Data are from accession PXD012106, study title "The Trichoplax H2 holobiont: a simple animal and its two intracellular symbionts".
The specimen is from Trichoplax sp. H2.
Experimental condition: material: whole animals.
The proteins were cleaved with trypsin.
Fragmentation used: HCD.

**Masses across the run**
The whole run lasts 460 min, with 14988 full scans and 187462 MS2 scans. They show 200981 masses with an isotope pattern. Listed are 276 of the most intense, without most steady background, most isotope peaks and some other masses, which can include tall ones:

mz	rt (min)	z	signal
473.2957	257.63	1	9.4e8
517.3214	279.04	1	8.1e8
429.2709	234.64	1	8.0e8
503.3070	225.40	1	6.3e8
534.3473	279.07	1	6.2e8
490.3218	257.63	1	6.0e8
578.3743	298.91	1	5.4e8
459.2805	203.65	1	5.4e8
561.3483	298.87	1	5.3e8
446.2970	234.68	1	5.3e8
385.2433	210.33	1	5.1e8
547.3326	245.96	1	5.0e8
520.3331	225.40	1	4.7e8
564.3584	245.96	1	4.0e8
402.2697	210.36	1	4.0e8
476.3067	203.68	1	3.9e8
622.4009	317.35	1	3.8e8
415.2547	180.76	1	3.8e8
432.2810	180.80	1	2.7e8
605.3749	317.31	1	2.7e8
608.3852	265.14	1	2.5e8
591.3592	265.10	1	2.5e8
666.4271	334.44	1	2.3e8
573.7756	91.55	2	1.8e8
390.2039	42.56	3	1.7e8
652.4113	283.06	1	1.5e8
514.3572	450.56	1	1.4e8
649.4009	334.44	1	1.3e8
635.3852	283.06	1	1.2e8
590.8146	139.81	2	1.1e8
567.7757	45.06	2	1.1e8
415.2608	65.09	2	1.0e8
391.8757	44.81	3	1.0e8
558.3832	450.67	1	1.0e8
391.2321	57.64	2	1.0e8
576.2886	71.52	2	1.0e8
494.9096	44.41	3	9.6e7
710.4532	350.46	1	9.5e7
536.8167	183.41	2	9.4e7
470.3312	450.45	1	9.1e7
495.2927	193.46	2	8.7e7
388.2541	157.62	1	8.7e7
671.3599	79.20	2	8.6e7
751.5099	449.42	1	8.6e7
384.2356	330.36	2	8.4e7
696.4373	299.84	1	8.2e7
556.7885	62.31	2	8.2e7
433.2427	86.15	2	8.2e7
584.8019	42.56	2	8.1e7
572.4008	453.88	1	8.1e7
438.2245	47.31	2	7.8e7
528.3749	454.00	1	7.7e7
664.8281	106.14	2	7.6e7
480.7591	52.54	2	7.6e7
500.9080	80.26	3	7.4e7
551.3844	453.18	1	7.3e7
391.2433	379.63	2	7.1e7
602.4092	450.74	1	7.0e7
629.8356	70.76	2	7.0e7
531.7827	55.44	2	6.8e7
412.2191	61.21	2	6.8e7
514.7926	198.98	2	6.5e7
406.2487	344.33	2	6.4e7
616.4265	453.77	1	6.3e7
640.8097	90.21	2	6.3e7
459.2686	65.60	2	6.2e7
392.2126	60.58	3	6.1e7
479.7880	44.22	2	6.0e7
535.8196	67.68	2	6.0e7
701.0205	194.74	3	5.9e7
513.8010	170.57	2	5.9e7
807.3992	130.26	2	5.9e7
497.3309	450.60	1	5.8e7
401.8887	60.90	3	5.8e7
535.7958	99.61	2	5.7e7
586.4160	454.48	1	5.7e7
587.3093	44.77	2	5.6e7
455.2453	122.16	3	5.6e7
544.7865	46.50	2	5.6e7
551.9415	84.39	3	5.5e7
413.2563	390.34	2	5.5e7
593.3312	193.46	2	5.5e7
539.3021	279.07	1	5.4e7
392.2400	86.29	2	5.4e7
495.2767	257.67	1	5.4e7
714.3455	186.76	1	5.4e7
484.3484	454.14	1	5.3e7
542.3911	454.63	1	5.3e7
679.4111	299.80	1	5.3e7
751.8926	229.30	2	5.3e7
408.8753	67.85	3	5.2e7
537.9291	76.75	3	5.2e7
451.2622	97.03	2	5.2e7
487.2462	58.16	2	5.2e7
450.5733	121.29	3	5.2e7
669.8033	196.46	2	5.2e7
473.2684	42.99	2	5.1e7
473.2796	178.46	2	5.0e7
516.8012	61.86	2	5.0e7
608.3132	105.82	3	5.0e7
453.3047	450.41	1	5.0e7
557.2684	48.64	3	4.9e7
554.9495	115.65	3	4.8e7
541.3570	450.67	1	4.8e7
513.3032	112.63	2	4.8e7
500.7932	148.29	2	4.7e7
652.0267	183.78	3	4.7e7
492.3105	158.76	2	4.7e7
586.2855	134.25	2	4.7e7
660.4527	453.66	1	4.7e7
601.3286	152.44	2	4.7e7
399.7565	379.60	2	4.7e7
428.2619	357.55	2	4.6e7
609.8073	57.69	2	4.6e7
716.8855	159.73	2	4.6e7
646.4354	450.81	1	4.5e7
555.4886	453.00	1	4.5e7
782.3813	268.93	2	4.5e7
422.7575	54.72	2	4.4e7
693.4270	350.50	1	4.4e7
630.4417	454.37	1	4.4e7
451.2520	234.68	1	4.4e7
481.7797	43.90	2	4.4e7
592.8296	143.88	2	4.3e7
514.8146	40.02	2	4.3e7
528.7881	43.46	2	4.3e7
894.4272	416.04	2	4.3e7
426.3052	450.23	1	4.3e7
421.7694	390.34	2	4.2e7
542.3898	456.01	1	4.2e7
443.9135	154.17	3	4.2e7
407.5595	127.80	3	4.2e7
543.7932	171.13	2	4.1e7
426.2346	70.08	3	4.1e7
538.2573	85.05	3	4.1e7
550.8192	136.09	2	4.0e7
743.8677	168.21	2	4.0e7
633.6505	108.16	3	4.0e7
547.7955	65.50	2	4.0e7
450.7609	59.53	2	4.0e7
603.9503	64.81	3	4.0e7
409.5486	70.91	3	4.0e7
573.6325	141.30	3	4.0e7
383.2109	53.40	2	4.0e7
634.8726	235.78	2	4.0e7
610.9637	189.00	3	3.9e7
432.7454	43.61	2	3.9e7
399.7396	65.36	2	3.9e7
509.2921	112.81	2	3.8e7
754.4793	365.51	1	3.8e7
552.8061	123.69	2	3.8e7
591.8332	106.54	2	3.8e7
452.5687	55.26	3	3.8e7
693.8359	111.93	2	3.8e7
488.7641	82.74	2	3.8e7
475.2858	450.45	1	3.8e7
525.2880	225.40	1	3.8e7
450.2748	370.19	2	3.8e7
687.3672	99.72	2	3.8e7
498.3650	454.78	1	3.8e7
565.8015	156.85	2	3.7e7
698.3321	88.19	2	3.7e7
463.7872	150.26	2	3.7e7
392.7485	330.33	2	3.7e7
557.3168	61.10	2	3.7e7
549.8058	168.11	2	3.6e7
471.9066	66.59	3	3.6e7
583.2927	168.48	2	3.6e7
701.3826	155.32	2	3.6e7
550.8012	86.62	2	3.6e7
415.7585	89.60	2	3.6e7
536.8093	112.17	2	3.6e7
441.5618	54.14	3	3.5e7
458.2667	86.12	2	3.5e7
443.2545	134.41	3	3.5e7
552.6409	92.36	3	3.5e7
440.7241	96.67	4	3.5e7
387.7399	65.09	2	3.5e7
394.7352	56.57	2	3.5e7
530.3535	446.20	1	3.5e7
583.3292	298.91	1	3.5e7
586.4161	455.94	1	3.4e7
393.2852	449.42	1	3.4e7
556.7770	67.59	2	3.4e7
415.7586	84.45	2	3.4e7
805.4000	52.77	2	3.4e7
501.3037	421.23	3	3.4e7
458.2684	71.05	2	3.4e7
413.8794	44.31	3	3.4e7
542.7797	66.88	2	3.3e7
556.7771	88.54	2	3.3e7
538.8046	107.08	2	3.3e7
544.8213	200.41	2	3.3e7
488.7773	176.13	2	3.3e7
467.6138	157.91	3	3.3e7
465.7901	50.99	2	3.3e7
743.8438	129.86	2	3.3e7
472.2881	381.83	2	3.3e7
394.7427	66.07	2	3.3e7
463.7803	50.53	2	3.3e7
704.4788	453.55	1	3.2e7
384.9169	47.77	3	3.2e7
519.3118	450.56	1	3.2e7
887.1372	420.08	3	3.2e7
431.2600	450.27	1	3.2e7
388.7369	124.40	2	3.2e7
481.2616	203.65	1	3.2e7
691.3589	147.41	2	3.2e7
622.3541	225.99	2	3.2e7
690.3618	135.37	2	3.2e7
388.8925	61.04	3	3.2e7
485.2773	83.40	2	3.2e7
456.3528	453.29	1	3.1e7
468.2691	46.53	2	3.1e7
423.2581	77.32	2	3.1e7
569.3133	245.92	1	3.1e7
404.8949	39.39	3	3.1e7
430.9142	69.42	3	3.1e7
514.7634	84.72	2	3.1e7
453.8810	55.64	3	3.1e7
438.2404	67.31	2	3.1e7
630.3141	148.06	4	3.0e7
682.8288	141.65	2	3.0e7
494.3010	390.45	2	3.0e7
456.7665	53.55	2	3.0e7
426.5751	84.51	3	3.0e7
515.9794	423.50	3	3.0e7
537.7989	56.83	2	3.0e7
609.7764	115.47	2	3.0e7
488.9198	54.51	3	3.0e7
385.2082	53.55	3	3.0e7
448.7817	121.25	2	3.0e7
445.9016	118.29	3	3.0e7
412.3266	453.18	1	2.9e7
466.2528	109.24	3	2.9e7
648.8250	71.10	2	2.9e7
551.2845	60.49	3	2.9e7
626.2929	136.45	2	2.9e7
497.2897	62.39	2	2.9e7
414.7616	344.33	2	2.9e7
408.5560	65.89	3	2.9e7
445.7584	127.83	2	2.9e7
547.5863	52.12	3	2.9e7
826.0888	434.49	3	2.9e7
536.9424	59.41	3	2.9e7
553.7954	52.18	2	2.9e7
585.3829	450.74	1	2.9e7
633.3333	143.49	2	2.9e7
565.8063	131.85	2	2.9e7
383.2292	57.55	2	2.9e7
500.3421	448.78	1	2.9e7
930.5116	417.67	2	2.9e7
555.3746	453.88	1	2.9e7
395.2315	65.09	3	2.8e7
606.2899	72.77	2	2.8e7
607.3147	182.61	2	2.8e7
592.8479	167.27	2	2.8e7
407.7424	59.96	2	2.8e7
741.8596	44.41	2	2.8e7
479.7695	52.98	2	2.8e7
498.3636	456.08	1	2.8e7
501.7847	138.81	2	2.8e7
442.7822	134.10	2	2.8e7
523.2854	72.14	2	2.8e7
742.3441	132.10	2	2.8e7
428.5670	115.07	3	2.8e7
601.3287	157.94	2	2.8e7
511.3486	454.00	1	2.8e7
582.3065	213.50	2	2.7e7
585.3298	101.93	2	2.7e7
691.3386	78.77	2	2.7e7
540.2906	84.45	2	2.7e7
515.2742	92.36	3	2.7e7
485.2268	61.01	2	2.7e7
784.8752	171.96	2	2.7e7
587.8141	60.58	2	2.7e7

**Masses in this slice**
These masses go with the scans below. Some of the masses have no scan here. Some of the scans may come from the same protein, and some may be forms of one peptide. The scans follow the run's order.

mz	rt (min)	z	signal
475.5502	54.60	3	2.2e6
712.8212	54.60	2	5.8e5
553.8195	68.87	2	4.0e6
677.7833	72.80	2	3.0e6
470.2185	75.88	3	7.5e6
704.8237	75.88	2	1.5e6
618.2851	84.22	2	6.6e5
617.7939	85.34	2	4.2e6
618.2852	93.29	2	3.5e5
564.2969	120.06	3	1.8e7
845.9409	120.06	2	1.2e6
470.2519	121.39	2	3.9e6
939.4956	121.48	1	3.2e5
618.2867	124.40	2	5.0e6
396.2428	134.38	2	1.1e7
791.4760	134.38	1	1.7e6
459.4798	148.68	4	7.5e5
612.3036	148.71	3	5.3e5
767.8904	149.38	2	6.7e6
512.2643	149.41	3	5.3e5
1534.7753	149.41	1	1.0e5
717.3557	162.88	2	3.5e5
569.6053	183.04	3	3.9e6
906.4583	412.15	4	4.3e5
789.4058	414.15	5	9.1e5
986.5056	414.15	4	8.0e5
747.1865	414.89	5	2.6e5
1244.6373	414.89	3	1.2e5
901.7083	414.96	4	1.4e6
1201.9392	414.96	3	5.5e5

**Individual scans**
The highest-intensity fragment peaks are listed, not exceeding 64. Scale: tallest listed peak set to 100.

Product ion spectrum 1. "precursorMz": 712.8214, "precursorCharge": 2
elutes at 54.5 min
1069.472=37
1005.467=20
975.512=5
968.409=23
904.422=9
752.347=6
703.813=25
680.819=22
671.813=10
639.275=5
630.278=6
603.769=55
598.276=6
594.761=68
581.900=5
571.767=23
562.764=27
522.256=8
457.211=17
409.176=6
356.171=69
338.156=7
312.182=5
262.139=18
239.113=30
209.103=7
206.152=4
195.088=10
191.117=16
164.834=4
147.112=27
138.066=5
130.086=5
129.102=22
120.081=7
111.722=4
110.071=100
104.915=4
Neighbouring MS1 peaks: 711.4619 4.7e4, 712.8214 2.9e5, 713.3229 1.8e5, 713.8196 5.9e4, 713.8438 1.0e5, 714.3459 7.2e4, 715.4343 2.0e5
Peptide call: FAHTSETELM[Oxidation]DK
Confidence in the match: 99%
Lower-ranked matches: n/a
From: Protein disulfide-isomerase (TRIADDRAFT_63251, B3RSE4, Trichoplax adhaerens)
Peak labels: Imm-H at 110.071, b3 at 356.171, y10-H2O++ at 594.761, y10++ at 603.769, y9 at 1069.472, HT internal at 239.113, y1 at 147.112, precursor-H2O++ at 703.813, y10-CH4SO++ at 571.767, y8 at 968.409, y1-H2O at 129.102, precursor-CH4SO++ at 680.819, y9-CH4SO at 1005.467, y2 at 262.139, b4 at 457.211, a2 at 191.117, y8-CH4SO at 904.422, y4 at 522.256, AH internal at 209.103, Imm-F at 120.081, b3-H2O at 338.156, y3 at 409.176, y11-H2O++ at 630.278, y6 at 752.347, y11++ at 639.275, y1-NH3 at 130.086

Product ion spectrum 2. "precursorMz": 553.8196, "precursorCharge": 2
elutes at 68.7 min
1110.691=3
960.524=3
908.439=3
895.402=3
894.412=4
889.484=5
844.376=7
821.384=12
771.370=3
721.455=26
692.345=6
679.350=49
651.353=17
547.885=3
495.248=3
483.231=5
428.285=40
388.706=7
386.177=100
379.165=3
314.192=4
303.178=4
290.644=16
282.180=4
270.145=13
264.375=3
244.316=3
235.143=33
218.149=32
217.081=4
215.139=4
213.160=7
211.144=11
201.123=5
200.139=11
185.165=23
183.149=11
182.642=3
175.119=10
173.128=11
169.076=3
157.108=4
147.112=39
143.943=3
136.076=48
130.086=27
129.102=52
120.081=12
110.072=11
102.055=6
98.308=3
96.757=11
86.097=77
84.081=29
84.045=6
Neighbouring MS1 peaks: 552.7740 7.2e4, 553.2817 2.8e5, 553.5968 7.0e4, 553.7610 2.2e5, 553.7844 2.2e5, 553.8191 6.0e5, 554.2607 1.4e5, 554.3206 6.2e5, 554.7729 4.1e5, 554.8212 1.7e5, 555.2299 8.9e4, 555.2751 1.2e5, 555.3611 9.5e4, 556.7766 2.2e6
Peptide call: RNDPPVPLAK
Confidence in the match: 99%
Lower-ranked matches: n/a
From: Protein disulfide-isomerase (TRIADDRAFT_63251, B3RSE4, Trichoplax adhaerens)
Peak labels: b3 at 386.177, Imm-L/I at 86.097, y1-H2O at 129.102, b6 at 679.350, y4 at 428.285, y1 at 147.112, y2 at 218.149, Imm-K-NH3 at 84.081, y1-NH3 at 130.086, y7 at 721.455, a6 at 651.353, b5++ at 290.644, PL internal at 211.144, PL-CO internal at 183.149, y2-H2O at 200.139, b7++ at 388.706, b4 at 483.231, b8 at 889.484, y2-NH3 at 201.123, PLA internal at 282.180, b9 at 960.524

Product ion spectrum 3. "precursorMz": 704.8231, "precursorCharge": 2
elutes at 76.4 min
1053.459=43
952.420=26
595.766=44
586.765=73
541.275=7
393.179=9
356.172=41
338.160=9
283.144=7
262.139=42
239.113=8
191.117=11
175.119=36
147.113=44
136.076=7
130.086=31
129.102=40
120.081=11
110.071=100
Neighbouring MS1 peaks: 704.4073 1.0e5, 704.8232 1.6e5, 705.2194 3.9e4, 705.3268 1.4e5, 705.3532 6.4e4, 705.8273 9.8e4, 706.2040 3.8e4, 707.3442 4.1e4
Against scan 1, the neutral mass is about 16.00 Da lighter. Recurring here: scan 1's b3, y1 and y2. Moved by the same mass, divided by the ion's charge: scan 1's y3 to 393.179, y8 to 952.420, y9 to 1053.459, y10++ to 595.766.
Peptide call: FAHTSETELMDK
Confidence in the match: 99%
Lower-ranked matches: n/a
From: Protein disulfide-isomerase (TRIADDRAFT_63251, B3RSE4, Trichoplax adhaerens)
Peak labels: Imm-H at 110.071, y10-H2O++ at 586.765, y10++ at 595.766, y1 at 147.113, y9 at 1053.459, y2 at 262.139, b3 at 356.172, y1-H2O at 129.102, y1-NH3 at 130.086, y8 at 952.420, Imm-F at 120.081, a2 at 191.117, y3 at 393.179, b3-H2O at 338.160, HT internal at 239.113

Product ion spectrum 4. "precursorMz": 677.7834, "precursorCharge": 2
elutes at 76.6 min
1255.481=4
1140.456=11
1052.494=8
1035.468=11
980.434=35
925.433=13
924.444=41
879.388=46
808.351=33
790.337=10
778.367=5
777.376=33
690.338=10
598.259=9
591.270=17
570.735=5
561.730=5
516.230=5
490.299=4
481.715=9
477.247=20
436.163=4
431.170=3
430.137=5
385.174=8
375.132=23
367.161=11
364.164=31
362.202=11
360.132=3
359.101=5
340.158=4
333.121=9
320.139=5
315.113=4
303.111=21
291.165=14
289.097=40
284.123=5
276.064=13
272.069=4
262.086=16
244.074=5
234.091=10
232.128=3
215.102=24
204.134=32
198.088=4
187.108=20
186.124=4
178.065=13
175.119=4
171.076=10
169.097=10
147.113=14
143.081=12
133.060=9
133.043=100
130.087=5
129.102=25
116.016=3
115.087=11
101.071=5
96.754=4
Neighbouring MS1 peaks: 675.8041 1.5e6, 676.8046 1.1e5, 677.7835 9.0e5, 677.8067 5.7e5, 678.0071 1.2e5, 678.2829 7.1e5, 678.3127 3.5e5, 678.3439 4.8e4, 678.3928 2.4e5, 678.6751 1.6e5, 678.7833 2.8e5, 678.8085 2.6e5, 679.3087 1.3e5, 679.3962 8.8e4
Peptide call: VDC[Carbamidomethyl]TAESDLC[Carbamidomethyl]GK
Confidence in the match: 99%
Lower-ranked matches: n/a
From: Protein disulfide-isomerase (TRIADDRAFT_63251, B3RSE4, Trichoplax adhaerens)
Peak labels: Imm-C(cam) at 133.043, y8 at 879.388, y9 at 980.434, y7 at 808.351, y2 at 204.134, y3 at 364.164, y1-H2O at 129.102, b2 at 215.102, b3 at 375.132, a2 at 187.108, y4 at 477.247, y1 at 147.113, y10 at 1140.456, y7-H2O at 790.337, y9-H2O++ at 481.715, C[Carbamidomethyl]TA internal at 333.121, y10-H2O++ at 561.730, y1-NH3 at 130.087, y10++ at 570.735, y6++ at 340.158, y11 at 1255.481, y2-H2O at 186.124, C[Carbamidomethyl]TA-H2O internal at 315.113

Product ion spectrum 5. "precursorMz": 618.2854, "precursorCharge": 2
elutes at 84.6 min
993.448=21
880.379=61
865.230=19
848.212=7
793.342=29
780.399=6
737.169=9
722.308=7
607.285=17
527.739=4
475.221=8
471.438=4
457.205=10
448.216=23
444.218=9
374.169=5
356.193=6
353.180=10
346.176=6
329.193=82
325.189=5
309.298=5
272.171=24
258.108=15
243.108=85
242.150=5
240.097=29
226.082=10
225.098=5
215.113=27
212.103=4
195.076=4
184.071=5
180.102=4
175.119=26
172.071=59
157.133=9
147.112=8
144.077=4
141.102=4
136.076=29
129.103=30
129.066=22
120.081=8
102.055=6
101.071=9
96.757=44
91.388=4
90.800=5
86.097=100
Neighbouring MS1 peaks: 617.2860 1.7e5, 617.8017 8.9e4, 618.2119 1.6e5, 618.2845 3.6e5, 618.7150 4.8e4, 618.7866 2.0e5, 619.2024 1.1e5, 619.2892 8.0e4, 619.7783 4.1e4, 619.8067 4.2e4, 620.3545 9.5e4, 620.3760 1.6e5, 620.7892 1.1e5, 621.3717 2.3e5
Peptide call: NGALSADYN[Deamidated]GPR
Confidence in the match: 99%
Lower-ranked matches: n/a
From: Protein disulfide-isomerase (TRIADDRAFT_63251, B3RSE4, Trichoplax adhaerens)
Peak labels: Imm-L/I at 86.097, b3 at 243.108, y3 at 329.193, y8 at 880.379, b2 at 172.071, y7 at 793.342, Imm-Y at 136.076, a3 at 215.113, y1 at 175.119, y2 at 272.171, GA internal at 129.066, y5 at 607.285, b3-NH3 at 226.082, y4 at 444.218, GA-CO internal at 101.071, y6 at 722.308, b4 at 356.193, GAL internal at 242.150, b3-H2O at 225.098, a2 at 144.077

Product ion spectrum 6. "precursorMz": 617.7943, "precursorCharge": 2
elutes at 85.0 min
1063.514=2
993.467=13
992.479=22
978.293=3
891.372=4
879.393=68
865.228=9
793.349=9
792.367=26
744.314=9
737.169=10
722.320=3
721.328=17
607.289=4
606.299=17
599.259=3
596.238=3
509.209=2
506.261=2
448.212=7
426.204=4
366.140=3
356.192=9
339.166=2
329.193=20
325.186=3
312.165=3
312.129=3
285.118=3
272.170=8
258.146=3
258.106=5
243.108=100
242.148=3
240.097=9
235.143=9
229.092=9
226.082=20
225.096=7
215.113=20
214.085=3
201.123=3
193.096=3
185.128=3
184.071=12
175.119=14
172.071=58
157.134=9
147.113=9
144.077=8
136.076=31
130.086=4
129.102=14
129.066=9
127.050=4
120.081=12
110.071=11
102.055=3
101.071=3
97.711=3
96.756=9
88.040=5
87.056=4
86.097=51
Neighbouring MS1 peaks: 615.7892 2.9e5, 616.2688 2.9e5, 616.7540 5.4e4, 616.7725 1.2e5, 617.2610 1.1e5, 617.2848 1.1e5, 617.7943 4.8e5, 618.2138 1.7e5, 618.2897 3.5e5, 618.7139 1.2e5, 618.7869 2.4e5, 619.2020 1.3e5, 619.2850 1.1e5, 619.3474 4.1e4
Compared with scan 5, this peptide measures about 0.98 Da lighter. Recurring here: that scan's b2, b3, b4, y1, y2 and y3. Shifted by that mass: that scan's y5 to 606.299, y6 to 721.328, y8 to 879.393.
Peptide call: NGALSADYNGPR
Confidence in the match: 99%
Lower-ranked matches: n/a
From: Protein disulfide-isomerase (TRIADDRAFT_63251, B3RSE4, Trichoplax adhaerens)
Peak labels: b3 at 243.108, y8 at 879.393, b2 at 172.071, Imm-L/I at 86.097, Imm-Y at 136.076, y9 at 992.479, b3-NH3 at 226.082, y3 at 329.193, a3 at 215.113, y6 at 721.328, y5 at 606.299, y1 at 175.119, b4 at 356.192, GA internal at 129.066, AL-CO internal at 157.134, y2 at 272.170, a2 at 144.077, b3-H2O at 225.096, Imm-D at 88.040, a1 at 87.056, LS internal at 201.123, y3-NH3 at 312.165, AL internal at 185.128, GAL internal at 242.148, GA-CO internal at 101.071, y10 at 1063.514, b4-NH3 at 339.166

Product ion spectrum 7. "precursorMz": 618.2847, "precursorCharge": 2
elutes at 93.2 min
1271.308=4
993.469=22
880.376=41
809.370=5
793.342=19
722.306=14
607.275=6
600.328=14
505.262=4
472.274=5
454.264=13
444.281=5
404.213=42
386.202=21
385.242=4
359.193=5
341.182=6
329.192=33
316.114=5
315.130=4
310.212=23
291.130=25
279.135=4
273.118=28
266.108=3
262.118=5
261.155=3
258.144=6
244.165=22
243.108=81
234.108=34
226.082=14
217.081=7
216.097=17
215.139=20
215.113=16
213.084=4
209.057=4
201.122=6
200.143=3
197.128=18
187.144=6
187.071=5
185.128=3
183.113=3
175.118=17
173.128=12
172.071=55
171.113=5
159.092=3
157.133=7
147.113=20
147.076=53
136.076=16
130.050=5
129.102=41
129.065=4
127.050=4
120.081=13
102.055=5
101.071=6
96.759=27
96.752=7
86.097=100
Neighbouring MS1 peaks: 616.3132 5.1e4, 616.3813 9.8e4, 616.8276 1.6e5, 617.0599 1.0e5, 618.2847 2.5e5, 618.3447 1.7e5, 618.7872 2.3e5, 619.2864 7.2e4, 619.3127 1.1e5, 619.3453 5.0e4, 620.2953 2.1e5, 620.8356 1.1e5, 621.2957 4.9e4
Same precursor as scan 5, but 9 min later. Shared peaks include scan 5's b2, b3, y1, y3, y5, y6, y7 and y8.
Peptide call: NGALSADYN[Deamidated]GPR
Confidence in the match: 98%
Lower-ranked matches: n/a
From: Protein disulfide-isomerase (TRIADDRAFT_63251, B3RSE4, Trichoplax adhaerens)
Peak labels: Imm-L/I at 86.097, b3 at 243.108, b2 at 172.071, y8 at 880.376, y3 at 329.192, y9 at 993.469, y7 at 793.342, y1 at 175.118, a3 at 215.113, Imm-Y at 136.076, y6 at 722.306, b3-NH3 at 226.082, LS-CO internal at 173.128, AL-CO internal at 157.133, LS internal at 201.122, y5 at 607.275, GA-CO internal at 101.071, AD internal at 187.071, GA internal at 129.065, LS-H2O internal at 183.113, AL internal at 185.128

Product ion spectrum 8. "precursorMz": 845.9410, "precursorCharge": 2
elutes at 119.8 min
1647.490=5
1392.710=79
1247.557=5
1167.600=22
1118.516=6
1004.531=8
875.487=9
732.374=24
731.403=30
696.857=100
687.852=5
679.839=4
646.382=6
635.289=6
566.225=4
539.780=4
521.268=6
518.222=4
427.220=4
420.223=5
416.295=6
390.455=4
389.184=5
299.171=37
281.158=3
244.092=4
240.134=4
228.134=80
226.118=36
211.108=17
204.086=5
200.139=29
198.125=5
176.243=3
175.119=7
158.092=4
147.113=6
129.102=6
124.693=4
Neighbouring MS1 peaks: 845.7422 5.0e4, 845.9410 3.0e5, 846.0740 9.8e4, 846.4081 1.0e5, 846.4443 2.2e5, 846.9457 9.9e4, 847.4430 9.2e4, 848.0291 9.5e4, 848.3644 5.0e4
Peptide call: NLAPQYESAATELKR
Confidence in the match: 99%
Lower-ranked matches: n/a
From: Protein disulfide-isomerase (TRIADDRAFT_63251, B3RSE4, Trichoplax adhaerens)
Peak labels: y12++ at 696.857, b2 at 228.134, y12 at 1392.710, b3 at 299.171, PQ internal at 226.118, a2 at 200.139, y13++ at 732.374, y10 at 1167.600, b2-NH3 at 211.108, y8 at 875.487, y9 at 1004.531, y1 at 175.119, y3 at 416.295, y5 at 646.382, y12-H2O++ at 687.852, PQY internal at 389.184, PQ-CO internal at 198.125, y1-NH3 at 158.092, PQYE internal at 518.222, b3-H2O at 281.158

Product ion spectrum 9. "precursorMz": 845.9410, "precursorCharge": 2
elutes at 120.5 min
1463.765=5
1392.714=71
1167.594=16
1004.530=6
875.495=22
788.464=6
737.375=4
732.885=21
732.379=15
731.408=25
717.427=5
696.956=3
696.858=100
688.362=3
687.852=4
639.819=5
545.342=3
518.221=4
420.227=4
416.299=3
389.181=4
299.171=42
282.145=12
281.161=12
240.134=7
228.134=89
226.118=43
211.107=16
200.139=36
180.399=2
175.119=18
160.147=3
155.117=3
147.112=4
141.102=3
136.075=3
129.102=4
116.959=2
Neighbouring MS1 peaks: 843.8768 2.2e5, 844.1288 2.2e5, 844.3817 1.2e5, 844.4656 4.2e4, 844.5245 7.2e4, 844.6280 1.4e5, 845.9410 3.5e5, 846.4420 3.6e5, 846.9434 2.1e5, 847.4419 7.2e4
The same precursor as scan 8. The peaks in common include scan 8's y1, y3, y8, y9, y10, y12, y12++ and y13++.
Peptide call: NLAPQYESAATELKR
Confidence in the match: 99%
Lower-ranked matches: n/a
From: Protein disulfide-isomerase (TRIADDRAFT_63251, B3RSE4, Trichoplax adhaerens)
Peak labels: y12++ at 696.858, b2 at 228.134, y12 at 1392.714, PQ internal at 226.118, b3 at 299.171, a2 at 200.139, y8 at 875.495, y13++ isotope at 732.885, y1 at 175.119, y10 at 1167.594, b2-NH3 at 211.107, y13++ at 732.379, b3-H2O at 281.161, b3-NH3 at 282.145, y9 at 1004.530, y7 at 788.464, y6 at 717.427, y11-NH3++ at 639.819, y13 at 1463.765, PQY internal at 389.181, y12-H2O++ at 687.852, y3 at 416.299, Imm-Y at 136.075, y4 at 545.342

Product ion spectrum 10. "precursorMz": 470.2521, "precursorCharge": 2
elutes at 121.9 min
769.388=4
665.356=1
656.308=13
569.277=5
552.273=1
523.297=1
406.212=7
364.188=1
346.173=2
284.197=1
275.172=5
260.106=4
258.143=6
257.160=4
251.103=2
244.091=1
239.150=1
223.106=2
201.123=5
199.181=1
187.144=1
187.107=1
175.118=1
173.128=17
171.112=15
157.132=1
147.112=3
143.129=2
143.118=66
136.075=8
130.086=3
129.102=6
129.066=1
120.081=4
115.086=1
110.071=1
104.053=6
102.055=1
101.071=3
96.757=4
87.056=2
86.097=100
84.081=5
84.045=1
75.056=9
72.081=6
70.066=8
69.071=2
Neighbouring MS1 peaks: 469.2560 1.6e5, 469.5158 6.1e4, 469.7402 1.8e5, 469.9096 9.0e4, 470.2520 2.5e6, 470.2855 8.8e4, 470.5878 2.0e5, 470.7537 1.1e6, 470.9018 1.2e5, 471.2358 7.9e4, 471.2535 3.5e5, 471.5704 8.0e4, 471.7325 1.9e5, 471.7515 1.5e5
Peptide call: GIISYMQK
Confidence in the match: 99%
Lower-ranked matches: n/a
From: Protein disulfide-isomerase (TRIADDRAFT_63251, B3RSE4, Trichoplax adhaerens)
Peak labels: Imm-L/I at 86.097, a2 at 143.118, IS-CO internal at 173.128, b2 at 171.112, y5 at 656.308, Imm-Y at 136.075, y3 at 406.212, y2-NH3 at 258.143, Imm-M at 104.053, y1-H2O at 129.102, Imm-K-NH3 at 84.081, y2 at 275.172, IS internal at 201.123, y4 at 569.277, y2-H2O at 257.160, MQ internal at 260.106, y6 at 769.388, y1 at 147.112, y1-NH3 at 130.086, Imm-Q at 101.071, SY-CO internal at 223.106, SY internal at 251.103, Imm-Q-NH3 at 84.045, ISY internal at 364.188, b3 at 284.197

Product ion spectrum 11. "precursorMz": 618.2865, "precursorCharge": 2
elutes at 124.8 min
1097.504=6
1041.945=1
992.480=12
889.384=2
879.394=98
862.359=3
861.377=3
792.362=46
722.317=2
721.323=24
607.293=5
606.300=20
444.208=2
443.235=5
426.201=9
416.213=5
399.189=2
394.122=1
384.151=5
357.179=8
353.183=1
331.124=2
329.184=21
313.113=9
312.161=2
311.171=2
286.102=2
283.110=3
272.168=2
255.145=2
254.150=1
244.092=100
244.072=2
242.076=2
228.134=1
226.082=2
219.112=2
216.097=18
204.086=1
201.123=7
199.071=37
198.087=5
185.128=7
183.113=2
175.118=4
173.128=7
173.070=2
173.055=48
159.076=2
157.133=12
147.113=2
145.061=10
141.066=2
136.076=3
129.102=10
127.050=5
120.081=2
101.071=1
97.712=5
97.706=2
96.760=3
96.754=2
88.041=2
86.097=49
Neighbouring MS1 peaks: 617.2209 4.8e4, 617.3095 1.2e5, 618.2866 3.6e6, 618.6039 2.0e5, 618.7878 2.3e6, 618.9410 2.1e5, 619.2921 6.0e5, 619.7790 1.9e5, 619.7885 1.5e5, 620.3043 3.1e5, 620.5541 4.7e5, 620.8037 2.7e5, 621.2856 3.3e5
Against scan 6, this peptide measures about 0.98 Da heavier. The peaks in common include scan 6's y1, y2, y5, y6, y8 and y9. Moved by the same mass: scan 6's b2 to 173.055, b3 to 244.092, b4 to 357.179.
Peptide call: N[Deamidated]GALSADYNGPR
Confidence in the match: 98%
Lower-ranked matches: n/a
From: Protein disulfide-isomerase (TRIADDRAFT_63251, B3RSE4, Trichoplax adhaerens)
Peak labels: b3 at 244.092, y8 at 879.394, Imm-L/I at 86.097, b2 at 173.055, y7 at 792.362, y6 at 721.323, y5 at 606.300, a3 at 216.097, y9 at 992.480, AL-CO internal at 157.133, a2 at 145.061, b5-H2O at 426.201, b4 at 357.179, LS-CO internal at 173.128, LS internal at 201.123, AL internal at 185.128, a5 at 416.213, y4 at 443.235, y1 at 175.118, Imm-Y at 136.076, y8-H2O at 861.377, y8-NH3 at 862.359, LS-H2O internal at 183.113, a1 at 88.041, b3-H2O at 226.082, y2-NH3 at 255.145, y2 at 272.168, b5 at 444.208, SA internal at 159.076, SA-H2O internal at 141.066

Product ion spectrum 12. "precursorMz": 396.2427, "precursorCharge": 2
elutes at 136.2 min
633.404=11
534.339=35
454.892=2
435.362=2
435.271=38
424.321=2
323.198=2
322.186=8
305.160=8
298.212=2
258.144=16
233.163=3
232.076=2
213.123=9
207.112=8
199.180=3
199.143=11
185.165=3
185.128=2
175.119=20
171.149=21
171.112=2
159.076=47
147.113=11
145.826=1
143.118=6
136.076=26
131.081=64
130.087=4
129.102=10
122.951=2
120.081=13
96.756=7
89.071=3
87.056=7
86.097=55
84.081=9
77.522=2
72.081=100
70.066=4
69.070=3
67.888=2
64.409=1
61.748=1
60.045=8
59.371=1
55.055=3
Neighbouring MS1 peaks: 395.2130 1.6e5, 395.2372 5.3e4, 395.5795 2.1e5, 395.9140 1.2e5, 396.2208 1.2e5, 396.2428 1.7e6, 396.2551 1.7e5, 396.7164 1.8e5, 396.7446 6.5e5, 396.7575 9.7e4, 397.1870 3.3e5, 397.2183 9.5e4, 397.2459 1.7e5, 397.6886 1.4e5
Peptide call: SAVVLFR
Confidence in the match: 98%
Lower-ranked matches: n/a
From: Protein disulfide-isomerase (TRIADDRAFT_63251, B3RSE4, Trichoplax adhaerens)
Peak labels: Imm-V at 72.081, a2 at 131.081, Imm-L/I at 86.097, b2 at 159.076, y3 at 435.271, y4 at 534.339, VV-CO internal at 171.149, y1 at 175.119, b3 at 258.144, Imm-F at 120.081, y5 at 633.404, VV internal at 199.143, y2 at 322.186, y2-NH3 at 305.160, a1 at 60.045, AV-CO internal at 143.118, AV internal at 171.112

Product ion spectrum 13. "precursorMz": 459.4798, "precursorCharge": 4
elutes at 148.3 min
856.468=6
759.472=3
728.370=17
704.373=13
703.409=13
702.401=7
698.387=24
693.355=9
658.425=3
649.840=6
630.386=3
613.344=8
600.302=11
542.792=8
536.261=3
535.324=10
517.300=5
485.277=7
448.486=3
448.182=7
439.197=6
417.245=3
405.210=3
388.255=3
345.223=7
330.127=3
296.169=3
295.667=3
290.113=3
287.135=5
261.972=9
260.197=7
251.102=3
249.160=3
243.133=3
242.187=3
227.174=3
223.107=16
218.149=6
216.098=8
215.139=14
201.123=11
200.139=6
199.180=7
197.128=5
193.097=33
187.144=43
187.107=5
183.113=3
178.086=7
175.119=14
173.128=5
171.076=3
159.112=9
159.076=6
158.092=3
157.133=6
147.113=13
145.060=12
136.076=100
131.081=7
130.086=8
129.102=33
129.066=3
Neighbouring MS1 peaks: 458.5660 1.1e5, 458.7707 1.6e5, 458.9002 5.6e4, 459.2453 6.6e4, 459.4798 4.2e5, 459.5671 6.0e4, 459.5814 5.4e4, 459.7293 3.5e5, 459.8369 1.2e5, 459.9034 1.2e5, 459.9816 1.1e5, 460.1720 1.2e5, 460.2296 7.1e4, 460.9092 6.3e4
Peptide call: YSGAASVDDLKDFYRK
Confidence in the match: 99%
Lower-ranked matches: n/a
From: Protein disulfide-isomerase (TRIADDRAFT_63251, B3RSE4, Trichoplax adhaerens)
Peak labels: Imm-Y at 136.076, y1-H2O at 129.102, y5 at 728.370, a2 at 223.107, y1 at 147.113, y9++ at 600.302, y11++ at 693.355, SGA internal at 216.098, y4 at 613.344, y1-NH3 at 130.086, y8++ at 542.792, y7++ at 485.277, y10++ at 649.840, y6 at 856.468, SGAA internal at 287.135, b2 at 251.102, VDD internal at 330.127, b3-H2O at 290.113

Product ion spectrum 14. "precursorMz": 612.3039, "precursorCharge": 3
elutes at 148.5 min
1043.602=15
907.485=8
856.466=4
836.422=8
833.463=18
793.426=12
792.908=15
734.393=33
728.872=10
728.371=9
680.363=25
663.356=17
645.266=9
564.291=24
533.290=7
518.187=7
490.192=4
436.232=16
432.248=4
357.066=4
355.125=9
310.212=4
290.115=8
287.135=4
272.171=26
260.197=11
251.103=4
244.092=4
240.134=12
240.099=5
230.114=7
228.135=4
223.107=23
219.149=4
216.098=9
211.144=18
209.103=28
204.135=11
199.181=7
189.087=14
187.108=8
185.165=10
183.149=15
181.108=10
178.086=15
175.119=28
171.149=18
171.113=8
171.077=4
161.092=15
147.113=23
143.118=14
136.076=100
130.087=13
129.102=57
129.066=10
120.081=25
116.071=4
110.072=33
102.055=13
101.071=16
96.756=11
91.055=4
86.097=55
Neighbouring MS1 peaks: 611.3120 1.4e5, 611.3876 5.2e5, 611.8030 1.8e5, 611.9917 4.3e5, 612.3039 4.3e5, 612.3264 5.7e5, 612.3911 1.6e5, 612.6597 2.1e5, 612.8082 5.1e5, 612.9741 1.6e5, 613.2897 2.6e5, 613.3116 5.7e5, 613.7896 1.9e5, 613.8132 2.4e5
Same neutral mass as scan 13, at another charge and at about the same time. The peaks in common include scan 13's b2, y1, y5 and y6.
Peptide call: YSGAASVDDLKDFYRK
Confidence in the match: 90%
Lower-ranked matches: n/a
From: Protein disulfide-isomerase (TRIADDRAFT_63251, B3RSE4, Trichoplax adhaerens)
Peak labels: Imm-Y at 136.076, y1-H2O at 129.102, Imm-L/I at 86.097, Imm-F at 120.081, a2 at 223.107, y1 at 147.113, y14++ at 792.908, y1-NH3 at 130.087, y12++ at 728.872, SGA internal at 216.098, y5 at 728.371, b3-H2O at 290.115, y15++ at 836.422, AAS internal at 230.114, y6 at 856.466, b2 at 251.103, SGAA internal at 287.135
Looks chimeric with: QENYQKPLVAVQFNR (3+), giving y1 at 175.119, y3 at 436.232, y4 at 564.291, y5 at 663.356, y6 at 734.393, y7 at 833.463, y9 at 1043.602

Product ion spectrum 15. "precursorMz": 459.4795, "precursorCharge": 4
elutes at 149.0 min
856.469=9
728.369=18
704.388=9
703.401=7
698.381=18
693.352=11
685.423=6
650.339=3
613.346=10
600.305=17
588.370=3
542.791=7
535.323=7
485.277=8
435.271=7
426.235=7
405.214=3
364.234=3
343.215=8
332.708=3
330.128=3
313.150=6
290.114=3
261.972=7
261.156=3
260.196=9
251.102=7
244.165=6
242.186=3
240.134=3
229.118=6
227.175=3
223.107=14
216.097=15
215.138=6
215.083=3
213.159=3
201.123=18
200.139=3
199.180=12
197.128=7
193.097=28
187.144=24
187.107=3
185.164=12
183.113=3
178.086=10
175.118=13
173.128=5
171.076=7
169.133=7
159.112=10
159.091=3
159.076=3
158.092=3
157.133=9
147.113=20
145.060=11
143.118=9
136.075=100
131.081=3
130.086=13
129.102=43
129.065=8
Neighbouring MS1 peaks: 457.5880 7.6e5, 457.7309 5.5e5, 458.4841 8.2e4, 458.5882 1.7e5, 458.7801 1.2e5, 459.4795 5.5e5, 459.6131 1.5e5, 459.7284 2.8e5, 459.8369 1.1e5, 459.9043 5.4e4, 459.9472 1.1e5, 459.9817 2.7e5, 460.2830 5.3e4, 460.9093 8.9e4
The same neutral mass as scan 14, at another charge. The peaks in common include that scan's b2, y1, y5 and y6.
Peptide call: YSGAASVDDLKDFYRK
Confidence in the match: 99%
Lower-ranked matches: n/a
From: Protein disulfide-isomerase (TRIADDRAFT_63251, B3RSE4, Trichoplax adhaerens)
Peak labels: Imm-Y at 136.075, y1-H2O at 129.102, y1 at 147.113, y5 at 728.369, y9++ at 600.305, SGA internal at 216.097, a2 at 223.107, y1-NH3 at 130.086, y11++ at 693.352, y4 at 613.346, y6 at 856.469, y7++ at 485.277, b2 at 251.102, y8++ at 542.791, VDD internal at 330.128, b3-H2O at 290.114

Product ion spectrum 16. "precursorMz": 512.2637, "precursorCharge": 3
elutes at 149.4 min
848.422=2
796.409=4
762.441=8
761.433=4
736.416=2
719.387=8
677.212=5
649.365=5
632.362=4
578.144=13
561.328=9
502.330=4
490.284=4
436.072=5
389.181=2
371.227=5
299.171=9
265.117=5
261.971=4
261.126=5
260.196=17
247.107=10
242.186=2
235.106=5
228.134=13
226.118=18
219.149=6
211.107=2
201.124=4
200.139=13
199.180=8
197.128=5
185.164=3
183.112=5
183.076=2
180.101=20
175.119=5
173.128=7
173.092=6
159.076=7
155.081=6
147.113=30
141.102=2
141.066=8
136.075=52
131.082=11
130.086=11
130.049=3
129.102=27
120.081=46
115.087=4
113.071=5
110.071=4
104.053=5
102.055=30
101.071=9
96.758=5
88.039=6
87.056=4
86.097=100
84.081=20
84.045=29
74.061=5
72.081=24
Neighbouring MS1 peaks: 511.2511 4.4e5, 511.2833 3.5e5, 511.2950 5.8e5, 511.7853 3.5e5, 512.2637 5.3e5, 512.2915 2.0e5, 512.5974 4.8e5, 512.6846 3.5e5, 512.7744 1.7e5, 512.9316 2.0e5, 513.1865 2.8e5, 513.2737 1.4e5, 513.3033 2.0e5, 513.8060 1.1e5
Compared with scan 8, this peptide measures about 156.10 Da lighter. Recurring here: scan 8's b2 and b3. Shifted by that mass: that scan's y3 to 260.196 (y2 here), y5 to 490.284 (y4 here), y8 to 719.387 (y7 here), y9 to 848.422 (y8 here).
Peptide call: NLAPQYESAATELK
Confidence in the match: 99%
Lower-ranked matches: n/a
From: Protein disulfide-isomerase (TRIADDRAFT_63251, B3RSE4, Trichoplax adhaerens)
Peak labels: Imm-L/I at 86.097, Imm-Y at 136.075, y1 at 147.113, Imm-E at 102.055, Imm-E-H2O at 84.045, y1-H2O at 129.102, Imm-K-NH3 at 84.081, PQ internal at 226.118, y2 at 260.196, a2 at 200.139, b2 at 228.134, SA-CO internal at 131.082, y1-NH3 at 130.086, Imm-Q at 101.071, y5 at 561.328, b3 at 299.171, y7 at 719.387, SA-H2O internal at 141.066, SA internal at 159.076, AT internal at 173.092, AT-H2O internal at 155.081, y3-H2O at 371.227, y1++ at 74.061, y4 at 490.284, a1 at 87.056, y6 at 632.362, PQY internal at 389.181, b2-NH3 at 211.107, y2-H2O at 242.186, y8 at 848.422

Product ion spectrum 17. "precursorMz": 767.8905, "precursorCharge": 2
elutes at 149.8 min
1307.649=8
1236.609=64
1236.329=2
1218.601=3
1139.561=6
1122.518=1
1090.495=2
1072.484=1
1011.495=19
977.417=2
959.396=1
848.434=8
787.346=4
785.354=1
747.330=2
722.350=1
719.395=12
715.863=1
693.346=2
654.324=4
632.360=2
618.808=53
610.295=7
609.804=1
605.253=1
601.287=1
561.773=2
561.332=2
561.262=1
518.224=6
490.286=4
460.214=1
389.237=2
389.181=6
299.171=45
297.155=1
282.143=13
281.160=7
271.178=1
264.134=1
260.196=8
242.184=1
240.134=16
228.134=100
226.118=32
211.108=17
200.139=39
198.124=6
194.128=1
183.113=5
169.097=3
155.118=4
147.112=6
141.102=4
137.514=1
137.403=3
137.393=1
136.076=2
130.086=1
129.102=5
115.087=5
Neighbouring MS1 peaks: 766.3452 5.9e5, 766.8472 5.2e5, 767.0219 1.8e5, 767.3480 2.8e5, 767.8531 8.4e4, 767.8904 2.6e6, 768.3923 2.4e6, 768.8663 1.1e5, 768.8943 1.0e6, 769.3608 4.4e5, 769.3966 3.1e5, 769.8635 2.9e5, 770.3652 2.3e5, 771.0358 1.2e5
The same neutral mass as scan 16, in a different charge state and at about the same time. Shared peaks include that scan's b2, b3, y1, y2, y4, y6, y7 and y8.
Peptide call: NLAPQYESAATELK
Confidence in the match: 99%
Lower-ranked matches: n/a
From: Protein disulfide-isomerase (TRIADDRAFT_63251, B3RSE4, Trichoplax adhaerens)
Peak labels: b2 at 228.134, y11 at 1236.609, y11++ at 618.808, b3 at 299.171, a2 at 200.139, PQ internal at 226.118, y9 at 1011.495, b2-NH3 at 211.108, b3-NH3 at 282.143, y7 at 719.395, y8 at 848.434, y2 at 260.196, y12 at 1307.649, b3-H2O at 281.160, y11-NH3++ at 610.295, PQYE internal at 518.224, y1 at 147.112, y10 at 1139.561, PQ-CO internal at 198.124, PQY internal at 389.181, y1-H2O at 129.102, AP-CO internal at 141.102, y4 at 490.286, y12++ at 654.324, AP internal at 169.097, y11-H2O at 1218.601, y6 at 632.360, y3 at 389.237, Imm-Y at 136.076, y10-NH3++ at 561.773, APQ internal at 297.155, PQYES internal at 605.253, y1-NH3 at 130.086, a3 at 271.178, y11-H2O++ at 609.804, y2-H2O at 242.184

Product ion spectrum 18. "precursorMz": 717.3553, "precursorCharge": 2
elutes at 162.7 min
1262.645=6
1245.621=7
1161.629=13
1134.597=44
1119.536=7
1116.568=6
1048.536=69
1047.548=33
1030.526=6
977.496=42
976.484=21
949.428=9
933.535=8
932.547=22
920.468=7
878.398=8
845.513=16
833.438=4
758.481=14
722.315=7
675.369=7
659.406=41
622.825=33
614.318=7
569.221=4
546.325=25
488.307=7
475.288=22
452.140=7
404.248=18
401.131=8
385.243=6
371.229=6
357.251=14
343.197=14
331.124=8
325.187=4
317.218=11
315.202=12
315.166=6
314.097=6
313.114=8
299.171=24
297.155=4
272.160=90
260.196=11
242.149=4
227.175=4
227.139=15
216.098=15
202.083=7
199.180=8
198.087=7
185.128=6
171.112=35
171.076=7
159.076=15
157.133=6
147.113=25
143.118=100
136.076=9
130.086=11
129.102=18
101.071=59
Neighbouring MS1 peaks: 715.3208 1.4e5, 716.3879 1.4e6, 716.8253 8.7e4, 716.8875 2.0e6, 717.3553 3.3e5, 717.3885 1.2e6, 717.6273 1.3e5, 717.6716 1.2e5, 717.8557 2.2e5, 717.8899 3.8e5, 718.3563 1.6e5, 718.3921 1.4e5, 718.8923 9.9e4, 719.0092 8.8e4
Peptide call: NSLGLAGVMTDNNK
Confidence in the match: 90%
Lower-ranked matches: n/a
From: Protein disulfide-isomerase (TRIADDRAFT_63251, B3RSE4, Trichoplax adhaerens)
Peak labels: y1 at 147.113, y1-H2O at 129.102, y1-NH3 at 130.086, y9 at 949.428, y8 at 878.398, b2 at 202.083, y6 at 722.315, y11 at 1119.536, b3 at 315.166, b3-H2O at 297.155
Looks chimeric with: GIQSDSSVLAASGIK (2+), giving b2 at 171.112, y2 at 260.196, b3 at 299.171, y3 at 317.218, y4 at 404.248, y5 at 475.288, y6 at 546.325, y7 at 659.406, y8 at 758.481, y9 at 845.513, y12 at 1134.597

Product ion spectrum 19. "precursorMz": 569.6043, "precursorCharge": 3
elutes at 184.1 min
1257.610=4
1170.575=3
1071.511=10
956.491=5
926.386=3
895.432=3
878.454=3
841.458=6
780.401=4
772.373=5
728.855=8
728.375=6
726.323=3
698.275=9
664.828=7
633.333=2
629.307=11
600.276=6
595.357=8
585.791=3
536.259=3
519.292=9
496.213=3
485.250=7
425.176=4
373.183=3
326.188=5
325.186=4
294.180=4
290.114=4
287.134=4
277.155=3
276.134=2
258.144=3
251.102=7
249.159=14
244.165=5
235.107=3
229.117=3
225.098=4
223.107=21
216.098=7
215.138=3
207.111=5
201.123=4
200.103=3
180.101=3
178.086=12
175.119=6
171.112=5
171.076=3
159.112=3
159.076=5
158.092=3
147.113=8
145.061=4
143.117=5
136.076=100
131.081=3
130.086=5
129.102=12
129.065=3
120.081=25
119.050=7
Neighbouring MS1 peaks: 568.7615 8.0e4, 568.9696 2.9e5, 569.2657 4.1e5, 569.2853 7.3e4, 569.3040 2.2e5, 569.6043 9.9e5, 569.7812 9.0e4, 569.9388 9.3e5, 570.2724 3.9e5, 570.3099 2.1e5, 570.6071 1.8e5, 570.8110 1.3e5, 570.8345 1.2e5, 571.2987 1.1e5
Relative to scan 15, this peptide measures about 128.10 Da lighter. Recurring here: scan 15's b2. Shifted by that mass, divided by the ion's charge: that scan's y4 to 485.250 (y3 here), y5 to 600.276 (y4 here), y6 to 728.375 (y5 here), y9++ to 536.259 (y8++ here), y11++ to 629.307 (y10++ here).
Peptide call: YSGAASVDDLKDFYR
Confidence in the match: 99%
Lower-ranked matches: n/a
From: Protein disulfide-isomerase (TRIADDRAFT_63251, B3RSE4, Trichoplax adhaerens)
Peak labels: Imm-Y at 136.076, Imm-F at 120.081, a2 at 223.107, y10++ at 629.307, y8 at 1071.511, y13++ at 728.855, y3 at 485.250, y11++ at 664.828, b2 at 251.102, SGA internal at 216.098, y1 at 175.119, y4 at 600.276, y6 at 841.458, y5 at 728.375, y14++ at 772.373, y7 at 956.491, AS internal at 159.076, SGAA internal at 287.134, b3-H2O at 290.114, SG internal at 145.061, y10 at 1257.610, DL-CO internal at 201.123, y9 at 1170.575, DL internal at 229.117, y8++ at 536.259, y1-NH3 at 158.092, y9++ at 585.791, ASV internal at 258.144, AS-CO internal at 131.081, GAA internal at 200.103, GA internal at 129.065

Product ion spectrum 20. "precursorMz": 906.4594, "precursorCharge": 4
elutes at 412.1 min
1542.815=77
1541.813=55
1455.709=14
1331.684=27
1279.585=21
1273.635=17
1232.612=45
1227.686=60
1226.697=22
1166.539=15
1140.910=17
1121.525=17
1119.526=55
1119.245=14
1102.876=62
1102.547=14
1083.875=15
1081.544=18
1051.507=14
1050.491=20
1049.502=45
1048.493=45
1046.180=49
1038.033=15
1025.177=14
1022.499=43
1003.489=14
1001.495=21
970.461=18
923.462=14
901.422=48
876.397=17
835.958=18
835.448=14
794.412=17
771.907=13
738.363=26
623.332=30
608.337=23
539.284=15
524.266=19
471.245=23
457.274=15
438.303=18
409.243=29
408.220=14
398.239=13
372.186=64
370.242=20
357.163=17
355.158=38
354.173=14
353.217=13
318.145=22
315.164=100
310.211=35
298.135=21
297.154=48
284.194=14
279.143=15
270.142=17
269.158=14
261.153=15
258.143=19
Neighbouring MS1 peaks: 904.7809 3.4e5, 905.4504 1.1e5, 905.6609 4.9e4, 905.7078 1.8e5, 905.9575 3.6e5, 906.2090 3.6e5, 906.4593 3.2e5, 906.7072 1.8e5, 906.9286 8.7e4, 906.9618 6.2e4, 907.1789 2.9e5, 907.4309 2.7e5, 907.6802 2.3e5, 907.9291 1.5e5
Peptide call: NSLGLAGVM[Oxidation]TDNNKDQFEKPLVIAFYDVDYVK isolated at M+3
Confidence in the match: 65%
Lower-ranked matches: NSLGLAGVM[Oxidation]TDNNKDQ[Deamidated]FEKPLVIAFYDVDYVK isolated at M+2, 10%; NSLGLAGVM[Oxidation]TDNN[Deamidated]KDQFEKPLVIAFYDVDYVK isolated at M+2, 5%; NSLGLAGVM[Oxidation]TDN[Deamidated]NKDQFEKPLVIAFYDVDYVK isolated at M+2, 5%
From: Protein disulfide-isomerase (TRIADDRAFT_63251, B3RSE4, Trichoplax adhaerens)
Peak labels (top candidate): b3 at 315.164, y13 isotope at 1542.815, b4 at 372.186, y29+++ isotope at 1102.876, y9 at 1119.526, y13 at 1541.813, b3-H2O at 297.154, y7 at 901.422, y10 at 1232.612, y8 isotope at 1049.502, y8 at 1048.493, b4-NH3 at 355.158, PLV internal at 310.211, y5 at 623.332, y3 at 409.243, y11 at 1331.684, y6 at 738.363, b3-NH3 at 298.135, y4 at 524.266, EK internal at 258.143, KPLV internal at 438.303, b6-NH3 at 539.284, LGL internal at 284.194, y29+++ at 1102.547, y14++ at 835.448, b4-H2O at 354.173

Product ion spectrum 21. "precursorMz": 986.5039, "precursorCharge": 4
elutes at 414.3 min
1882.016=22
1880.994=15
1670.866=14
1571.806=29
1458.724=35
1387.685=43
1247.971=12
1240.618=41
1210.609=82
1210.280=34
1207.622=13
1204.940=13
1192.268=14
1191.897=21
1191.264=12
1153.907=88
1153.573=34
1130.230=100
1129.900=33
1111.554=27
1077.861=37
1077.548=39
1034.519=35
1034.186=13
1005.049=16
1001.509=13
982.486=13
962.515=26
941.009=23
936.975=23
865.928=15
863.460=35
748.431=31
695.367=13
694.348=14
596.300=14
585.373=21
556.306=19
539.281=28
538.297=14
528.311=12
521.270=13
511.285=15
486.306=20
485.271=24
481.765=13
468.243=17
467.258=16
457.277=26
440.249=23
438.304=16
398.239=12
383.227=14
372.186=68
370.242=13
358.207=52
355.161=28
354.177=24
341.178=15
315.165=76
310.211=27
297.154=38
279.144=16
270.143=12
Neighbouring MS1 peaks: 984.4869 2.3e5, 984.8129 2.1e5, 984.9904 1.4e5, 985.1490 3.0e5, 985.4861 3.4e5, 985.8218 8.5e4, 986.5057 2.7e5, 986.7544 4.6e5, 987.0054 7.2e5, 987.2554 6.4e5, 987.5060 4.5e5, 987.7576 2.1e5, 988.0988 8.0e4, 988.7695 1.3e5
Peptide call: NSLGLAGVMTDNNKDQFEKPLVIAFYDVDYVKNPK
Confidence in the match: 99%
Lower-ranked matches: n/a
From: Protein disulfide-isomerase (TRIADDRAFT_63251, B3RSE4, Trichoplax adhaerens)
Peak labels: y29+++ isotope at 1130.230, y30+++ isotope at 1153.907, y32+++ isotope at 1210.609, b3 at 315.165, b4 at 372.186, y3 at 358.207, y11 at 1387.685, y10 at 1240.618, y9 at 1077.548, b3-H2O at 297.154, y27+++ at 1077.861, y12 at 1458.724, y26+++ isotope at 1034.519, y7 at 863.460, y32+++ at 1210.280, y30+++ at 1153.573, y29+++ at 1129.900, y6 at 748.431, y13 at 1571.806, b4-NH3 at 355.161, y9++ at 539.281, PLV internal at 310.211, a5 at 457.277, y8 at 962.515, b5 at 485.271, b4-H2O at 354.177, y16++ at 941.009, y5 at 585.373, y4 at 486.306, b6 at 556.306, b5-NH3 at 468.243, b5-H2O at 467.258, KPLV internal at 438.304, y17++ at 1005.049, y3-NH3 at 341.178, y16 at 1880.994, b7-NH3 at 596.300, b6-H2O at 538.297, y11++ at 694.348, y14 at 1670.866, y8++ at 481.765, y26+++ at 1034.186, b8-NH3 at 695.367, a6 at 528.311, y31+++ at 1191.264, y33+++ at 1247.971

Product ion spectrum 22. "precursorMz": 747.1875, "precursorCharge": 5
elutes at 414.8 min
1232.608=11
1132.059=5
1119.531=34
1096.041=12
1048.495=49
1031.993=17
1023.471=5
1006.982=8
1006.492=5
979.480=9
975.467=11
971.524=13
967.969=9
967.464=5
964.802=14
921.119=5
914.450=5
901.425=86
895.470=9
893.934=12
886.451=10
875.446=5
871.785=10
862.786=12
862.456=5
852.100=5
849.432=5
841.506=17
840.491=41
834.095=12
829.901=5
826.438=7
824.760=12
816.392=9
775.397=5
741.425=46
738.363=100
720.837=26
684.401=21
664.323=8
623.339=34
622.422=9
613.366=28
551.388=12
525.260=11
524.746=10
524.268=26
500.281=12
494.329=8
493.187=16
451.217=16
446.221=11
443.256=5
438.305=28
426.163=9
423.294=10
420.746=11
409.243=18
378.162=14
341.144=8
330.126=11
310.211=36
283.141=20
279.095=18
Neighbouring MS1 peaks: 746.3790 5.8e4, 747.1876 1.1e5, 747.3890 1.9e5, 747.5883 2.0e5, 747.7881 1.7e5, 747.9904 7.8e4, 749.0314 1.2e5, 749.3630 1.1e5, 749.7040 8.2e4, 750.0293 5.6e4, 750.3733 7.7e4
Peptide call: KNSLGLAGVMTDNNKDQFEKPLVIAFYDVDYVK
Confidence in the match: 99%
Lower-ranked matches: n/a
From: Protein disulfide-isomerase (TRIADDRAFT_63251, B3RSE4, Trichoplax adhaerens)
Peak labels: y6 at 738.363, y7 at 901.425, y8 at 1048.495, b8 at 741.425, b9 at 840.491, PLV internal at 310.211, y5 at 623.339, y9 at 1119.531, KPLV internal at 438.305, b6 at 613.366, y4 at 524.268, b7 at 684.401, y3 at 409.243, YD internal at 279.095, b19++ at 1031.993, YDVD internal at 493.187, y7++ at 451.217, YDV internal at 378.162, y24+++ at 964.802, b10 at 971.524, b5 at 500.281, b20++ at 1096.041, b17++ at 893.934, b23+++ at 834.095, y10 at 1232.608, DVD internal at 330.126, b9++ at 420.746, y8++ at 524.746, b24+++ at 871.785, PLVI internal at 423.294, b18++ isotope at 967.969, b25+++ at 895.470, FYD internal at 426.163, PLVIA internal at 494.329, y23+++ at 921.119, b19-NH3++ at 1023.471, b4 at 443.256, b16++ at 829.901, b18++ at 967.464

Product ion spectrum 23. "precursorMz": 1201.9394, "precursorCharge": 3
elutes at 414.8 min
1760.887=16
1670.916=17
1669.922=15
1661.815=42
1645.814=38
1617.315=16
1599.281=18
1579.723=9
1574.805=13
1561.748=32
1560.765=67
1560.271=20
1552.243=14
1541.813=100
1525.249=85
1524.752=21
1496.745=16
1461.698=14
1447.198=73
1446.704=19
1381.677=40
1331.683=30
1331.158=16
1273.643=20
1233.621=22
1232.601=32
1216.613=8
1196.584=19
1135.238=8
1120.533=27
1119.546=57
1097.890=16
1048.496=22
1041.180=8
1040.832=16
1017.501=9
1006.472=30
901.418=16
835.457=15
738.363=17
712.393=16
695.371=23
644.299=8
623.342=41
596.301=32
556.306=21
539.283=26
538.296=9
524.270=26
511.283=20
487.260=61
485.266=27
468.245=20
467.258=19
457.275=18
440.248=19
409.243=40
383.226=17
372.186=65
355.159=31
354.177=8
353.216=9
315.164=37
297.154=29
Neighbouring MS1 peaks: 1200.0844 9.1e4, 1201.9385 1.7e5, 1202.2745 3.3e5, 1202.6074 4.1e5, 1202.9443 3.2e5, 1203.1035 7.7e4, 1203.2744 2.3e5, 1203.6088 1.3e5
Relative to scan 22, this peptide measures about 128.10 Da lighter. The peaks in common include scan 22's y3, y4, y5, y6, y7, y8, y9 and y10. Moved by the same mass: that scan's b5 to 372.186 (b4 here), b6 to 485.266 (b5 here), b7 to 556.306 (b6 here), b9 to 712.393 (b8 here).
Peptide call: NSLGLAGVMTDNNKDQFEKPLVIAFYDVDYVK
Confidence in the match: 99%
Lower-ranked matches: n/a
From: Protein disulfide-isomerase (TRIADDRAFT_63251, B3RSE4, Trichoplax adhaerens)
Peak labels: y13 at 1541.813, y27++ isotope at 1560.765, b4 at 372.186, y9 at 1119.546, y5 at 623.342, y3 at 409.243, b3 at 315.164, y10 at 1232.601, b7-NH3 at 596.301, b4-NH3 at 355.159, y11 at 1331.683, b3-H2O at 297.154, b5 at 485.266, y4 at 524.270, b6-NH3 at 539.283, b8-NH3 at 695.371, y8 at 1048.496, b6 at 556.306, y26++ at 1524.752, y27++ at 1560.271, b5-NH3 at 468.245, b5-H2O at 467.258, y24++ at 1446.704, a5 at 457.275, y14 isotope at 1670.916, y6 at 738.363, b8 at 712.393, y7 at 901.418, y14++ at 835.457, y14 at 1669.922, b6-H2O at 538.296, b4-H2O at 354.177

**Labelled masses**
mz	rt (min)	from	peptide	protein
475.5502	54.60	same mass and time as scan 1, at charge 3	FAHTSETELM[Oxidation]DK	Protein disulfide-isomerase (B3RSE4)
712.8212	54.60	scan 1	FAHTSETELM[Oxidation]DK	Protein disulfide-isomerase (B3RSE4)
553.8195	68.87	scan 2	RNDPPVPLAK	Protein disulfide-isomerase (B3RSE4)
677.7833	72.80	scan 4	VDC[Carbamidomethyl]TAESDLC[Carbamidomethyl]GK	Protein disulfide-isomerase (B3RSE4)
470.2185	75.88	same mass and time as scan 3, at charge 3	FAHTSETELMDK	Protein disulfide-isomerase (B3RSE4)
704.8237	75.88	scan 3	FAHTSETELMDK	Protein disulfide-isomerase (B3RSE4)
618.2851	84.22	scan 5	NGALSADYN[Deamidated]GPR	Protein disulfide-isomerase (B3RSE4)
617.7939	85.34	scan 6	NGALSADYNGPR	Protein disulfide-isomerase (B3RSE4)
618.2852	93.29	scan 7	NGALSADYN[Deamidated]GPR	Protein disulfide-isomerase (B3RSE4)
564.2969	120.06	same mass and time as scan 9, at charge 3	NLAPQYESAATELKR	Protein disulfide-isomerase (B3RSE4)
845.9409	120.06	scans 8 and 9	NLAPQYESAATELKR	Protein disulfide-isomerase (B3RSE4)
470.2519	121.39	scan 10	GIISYMQK	Protein disulfide-isomerase (B3RSE4)
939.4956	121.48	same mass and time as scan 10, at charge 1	GIISYMQK	Protein disulfide-isomerase (B3RSE4)
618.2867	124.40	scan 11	N[Deamidated]GALSADYNGPR	Protein disulfide-isomerase (B3RSE4)
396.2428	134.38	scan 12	SAVVLFR	Protein disulfide-isomerase (B3RSE4)
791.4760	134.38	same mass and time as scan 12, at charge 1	SAVVLFR	Protein disulfide-isomerase (B3RSE4)
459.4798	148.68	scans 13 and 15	YSGAASVDDLKDFYRK	Protein disulfide-isomerase (B3RSE4)
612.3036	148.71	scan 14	YSGAASVDDLKDFYRK	Protein disulfide-isomerase (B3RSE4)
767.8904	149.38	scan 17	NLAPQYESAATELK	Protein disulfide-isomerase (B3RSE4)
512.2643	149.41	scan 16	NLAPQYESAATELK	Protein disulfide-isomerase (B3RSE4)
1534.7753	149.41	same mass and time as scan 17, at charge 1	NLAPQYESAATELK	Protein disulfide-isomerase (B3RSE4)
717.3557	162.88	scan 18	NSLGLAGVMTDNNK	Protein disulfide-isomerase (B3RSE4)
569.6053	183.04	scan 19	YSGAASVDDLKDFYR	Protein disulfide-isomerase (B3RSE4)
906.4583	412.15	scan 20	NSLGLAGVM[Oxidation]TDNNKDQFEKPLVIAFYDVDYVK isolated at M+3 (uncertain)	Protein disulfide-isomerase (B3RSE4)
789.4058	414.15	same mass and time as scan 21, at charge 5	NSLGLAGVMTDNNKDQFEKPLVIAFYDVDYVKNPK	Protein disulfide-isomerase (B3RSE4)
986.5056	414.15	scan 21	NSLGLAGVMTDNNKDQFEKPLVIAFYDVDYVKNPK	Protein disulfide-isomerase (B3RSE4)
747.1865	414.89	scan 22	KNSLGLAGVMTDNNKDQFEKPLVIAFYDVDYVK	Protein disulfide-isomerase (B3RSE4)
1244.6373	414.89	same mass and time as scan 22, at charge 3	KNSLGLAGVMTDNNKDQFEKPLVIAFYDVDYVK	Protein disulfide-isomerase (B3RSE4)
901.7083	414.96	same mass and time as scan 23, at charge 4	NSLGLAGVMTDNNKDQFEKPLVIAFYDVDYVK	Protein disulfide-isomerase (B3RSE4)
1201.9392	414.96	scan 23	NSLGLAGVMTDNNKDQFEKPLVIAFYDVDYVK	Protein disulfide-isomerase (B3RSE4)

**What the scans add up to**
- Scans 1, 2, 3, 4, 5, 6, 7, 8, 9, 10, 11, 12, 13, 14, 15, 16, 17, 18, 19, 20, 21, 22 and 23: 14 peptides of Protein disulfide-isomerase (TRIADDRAFT_63251, B3RSE4, Trichoplax adhaerens). These scans cover residues 53-88, 102-113, 117-124, 157-168, 173-179 and 194-244 of its 465 residues.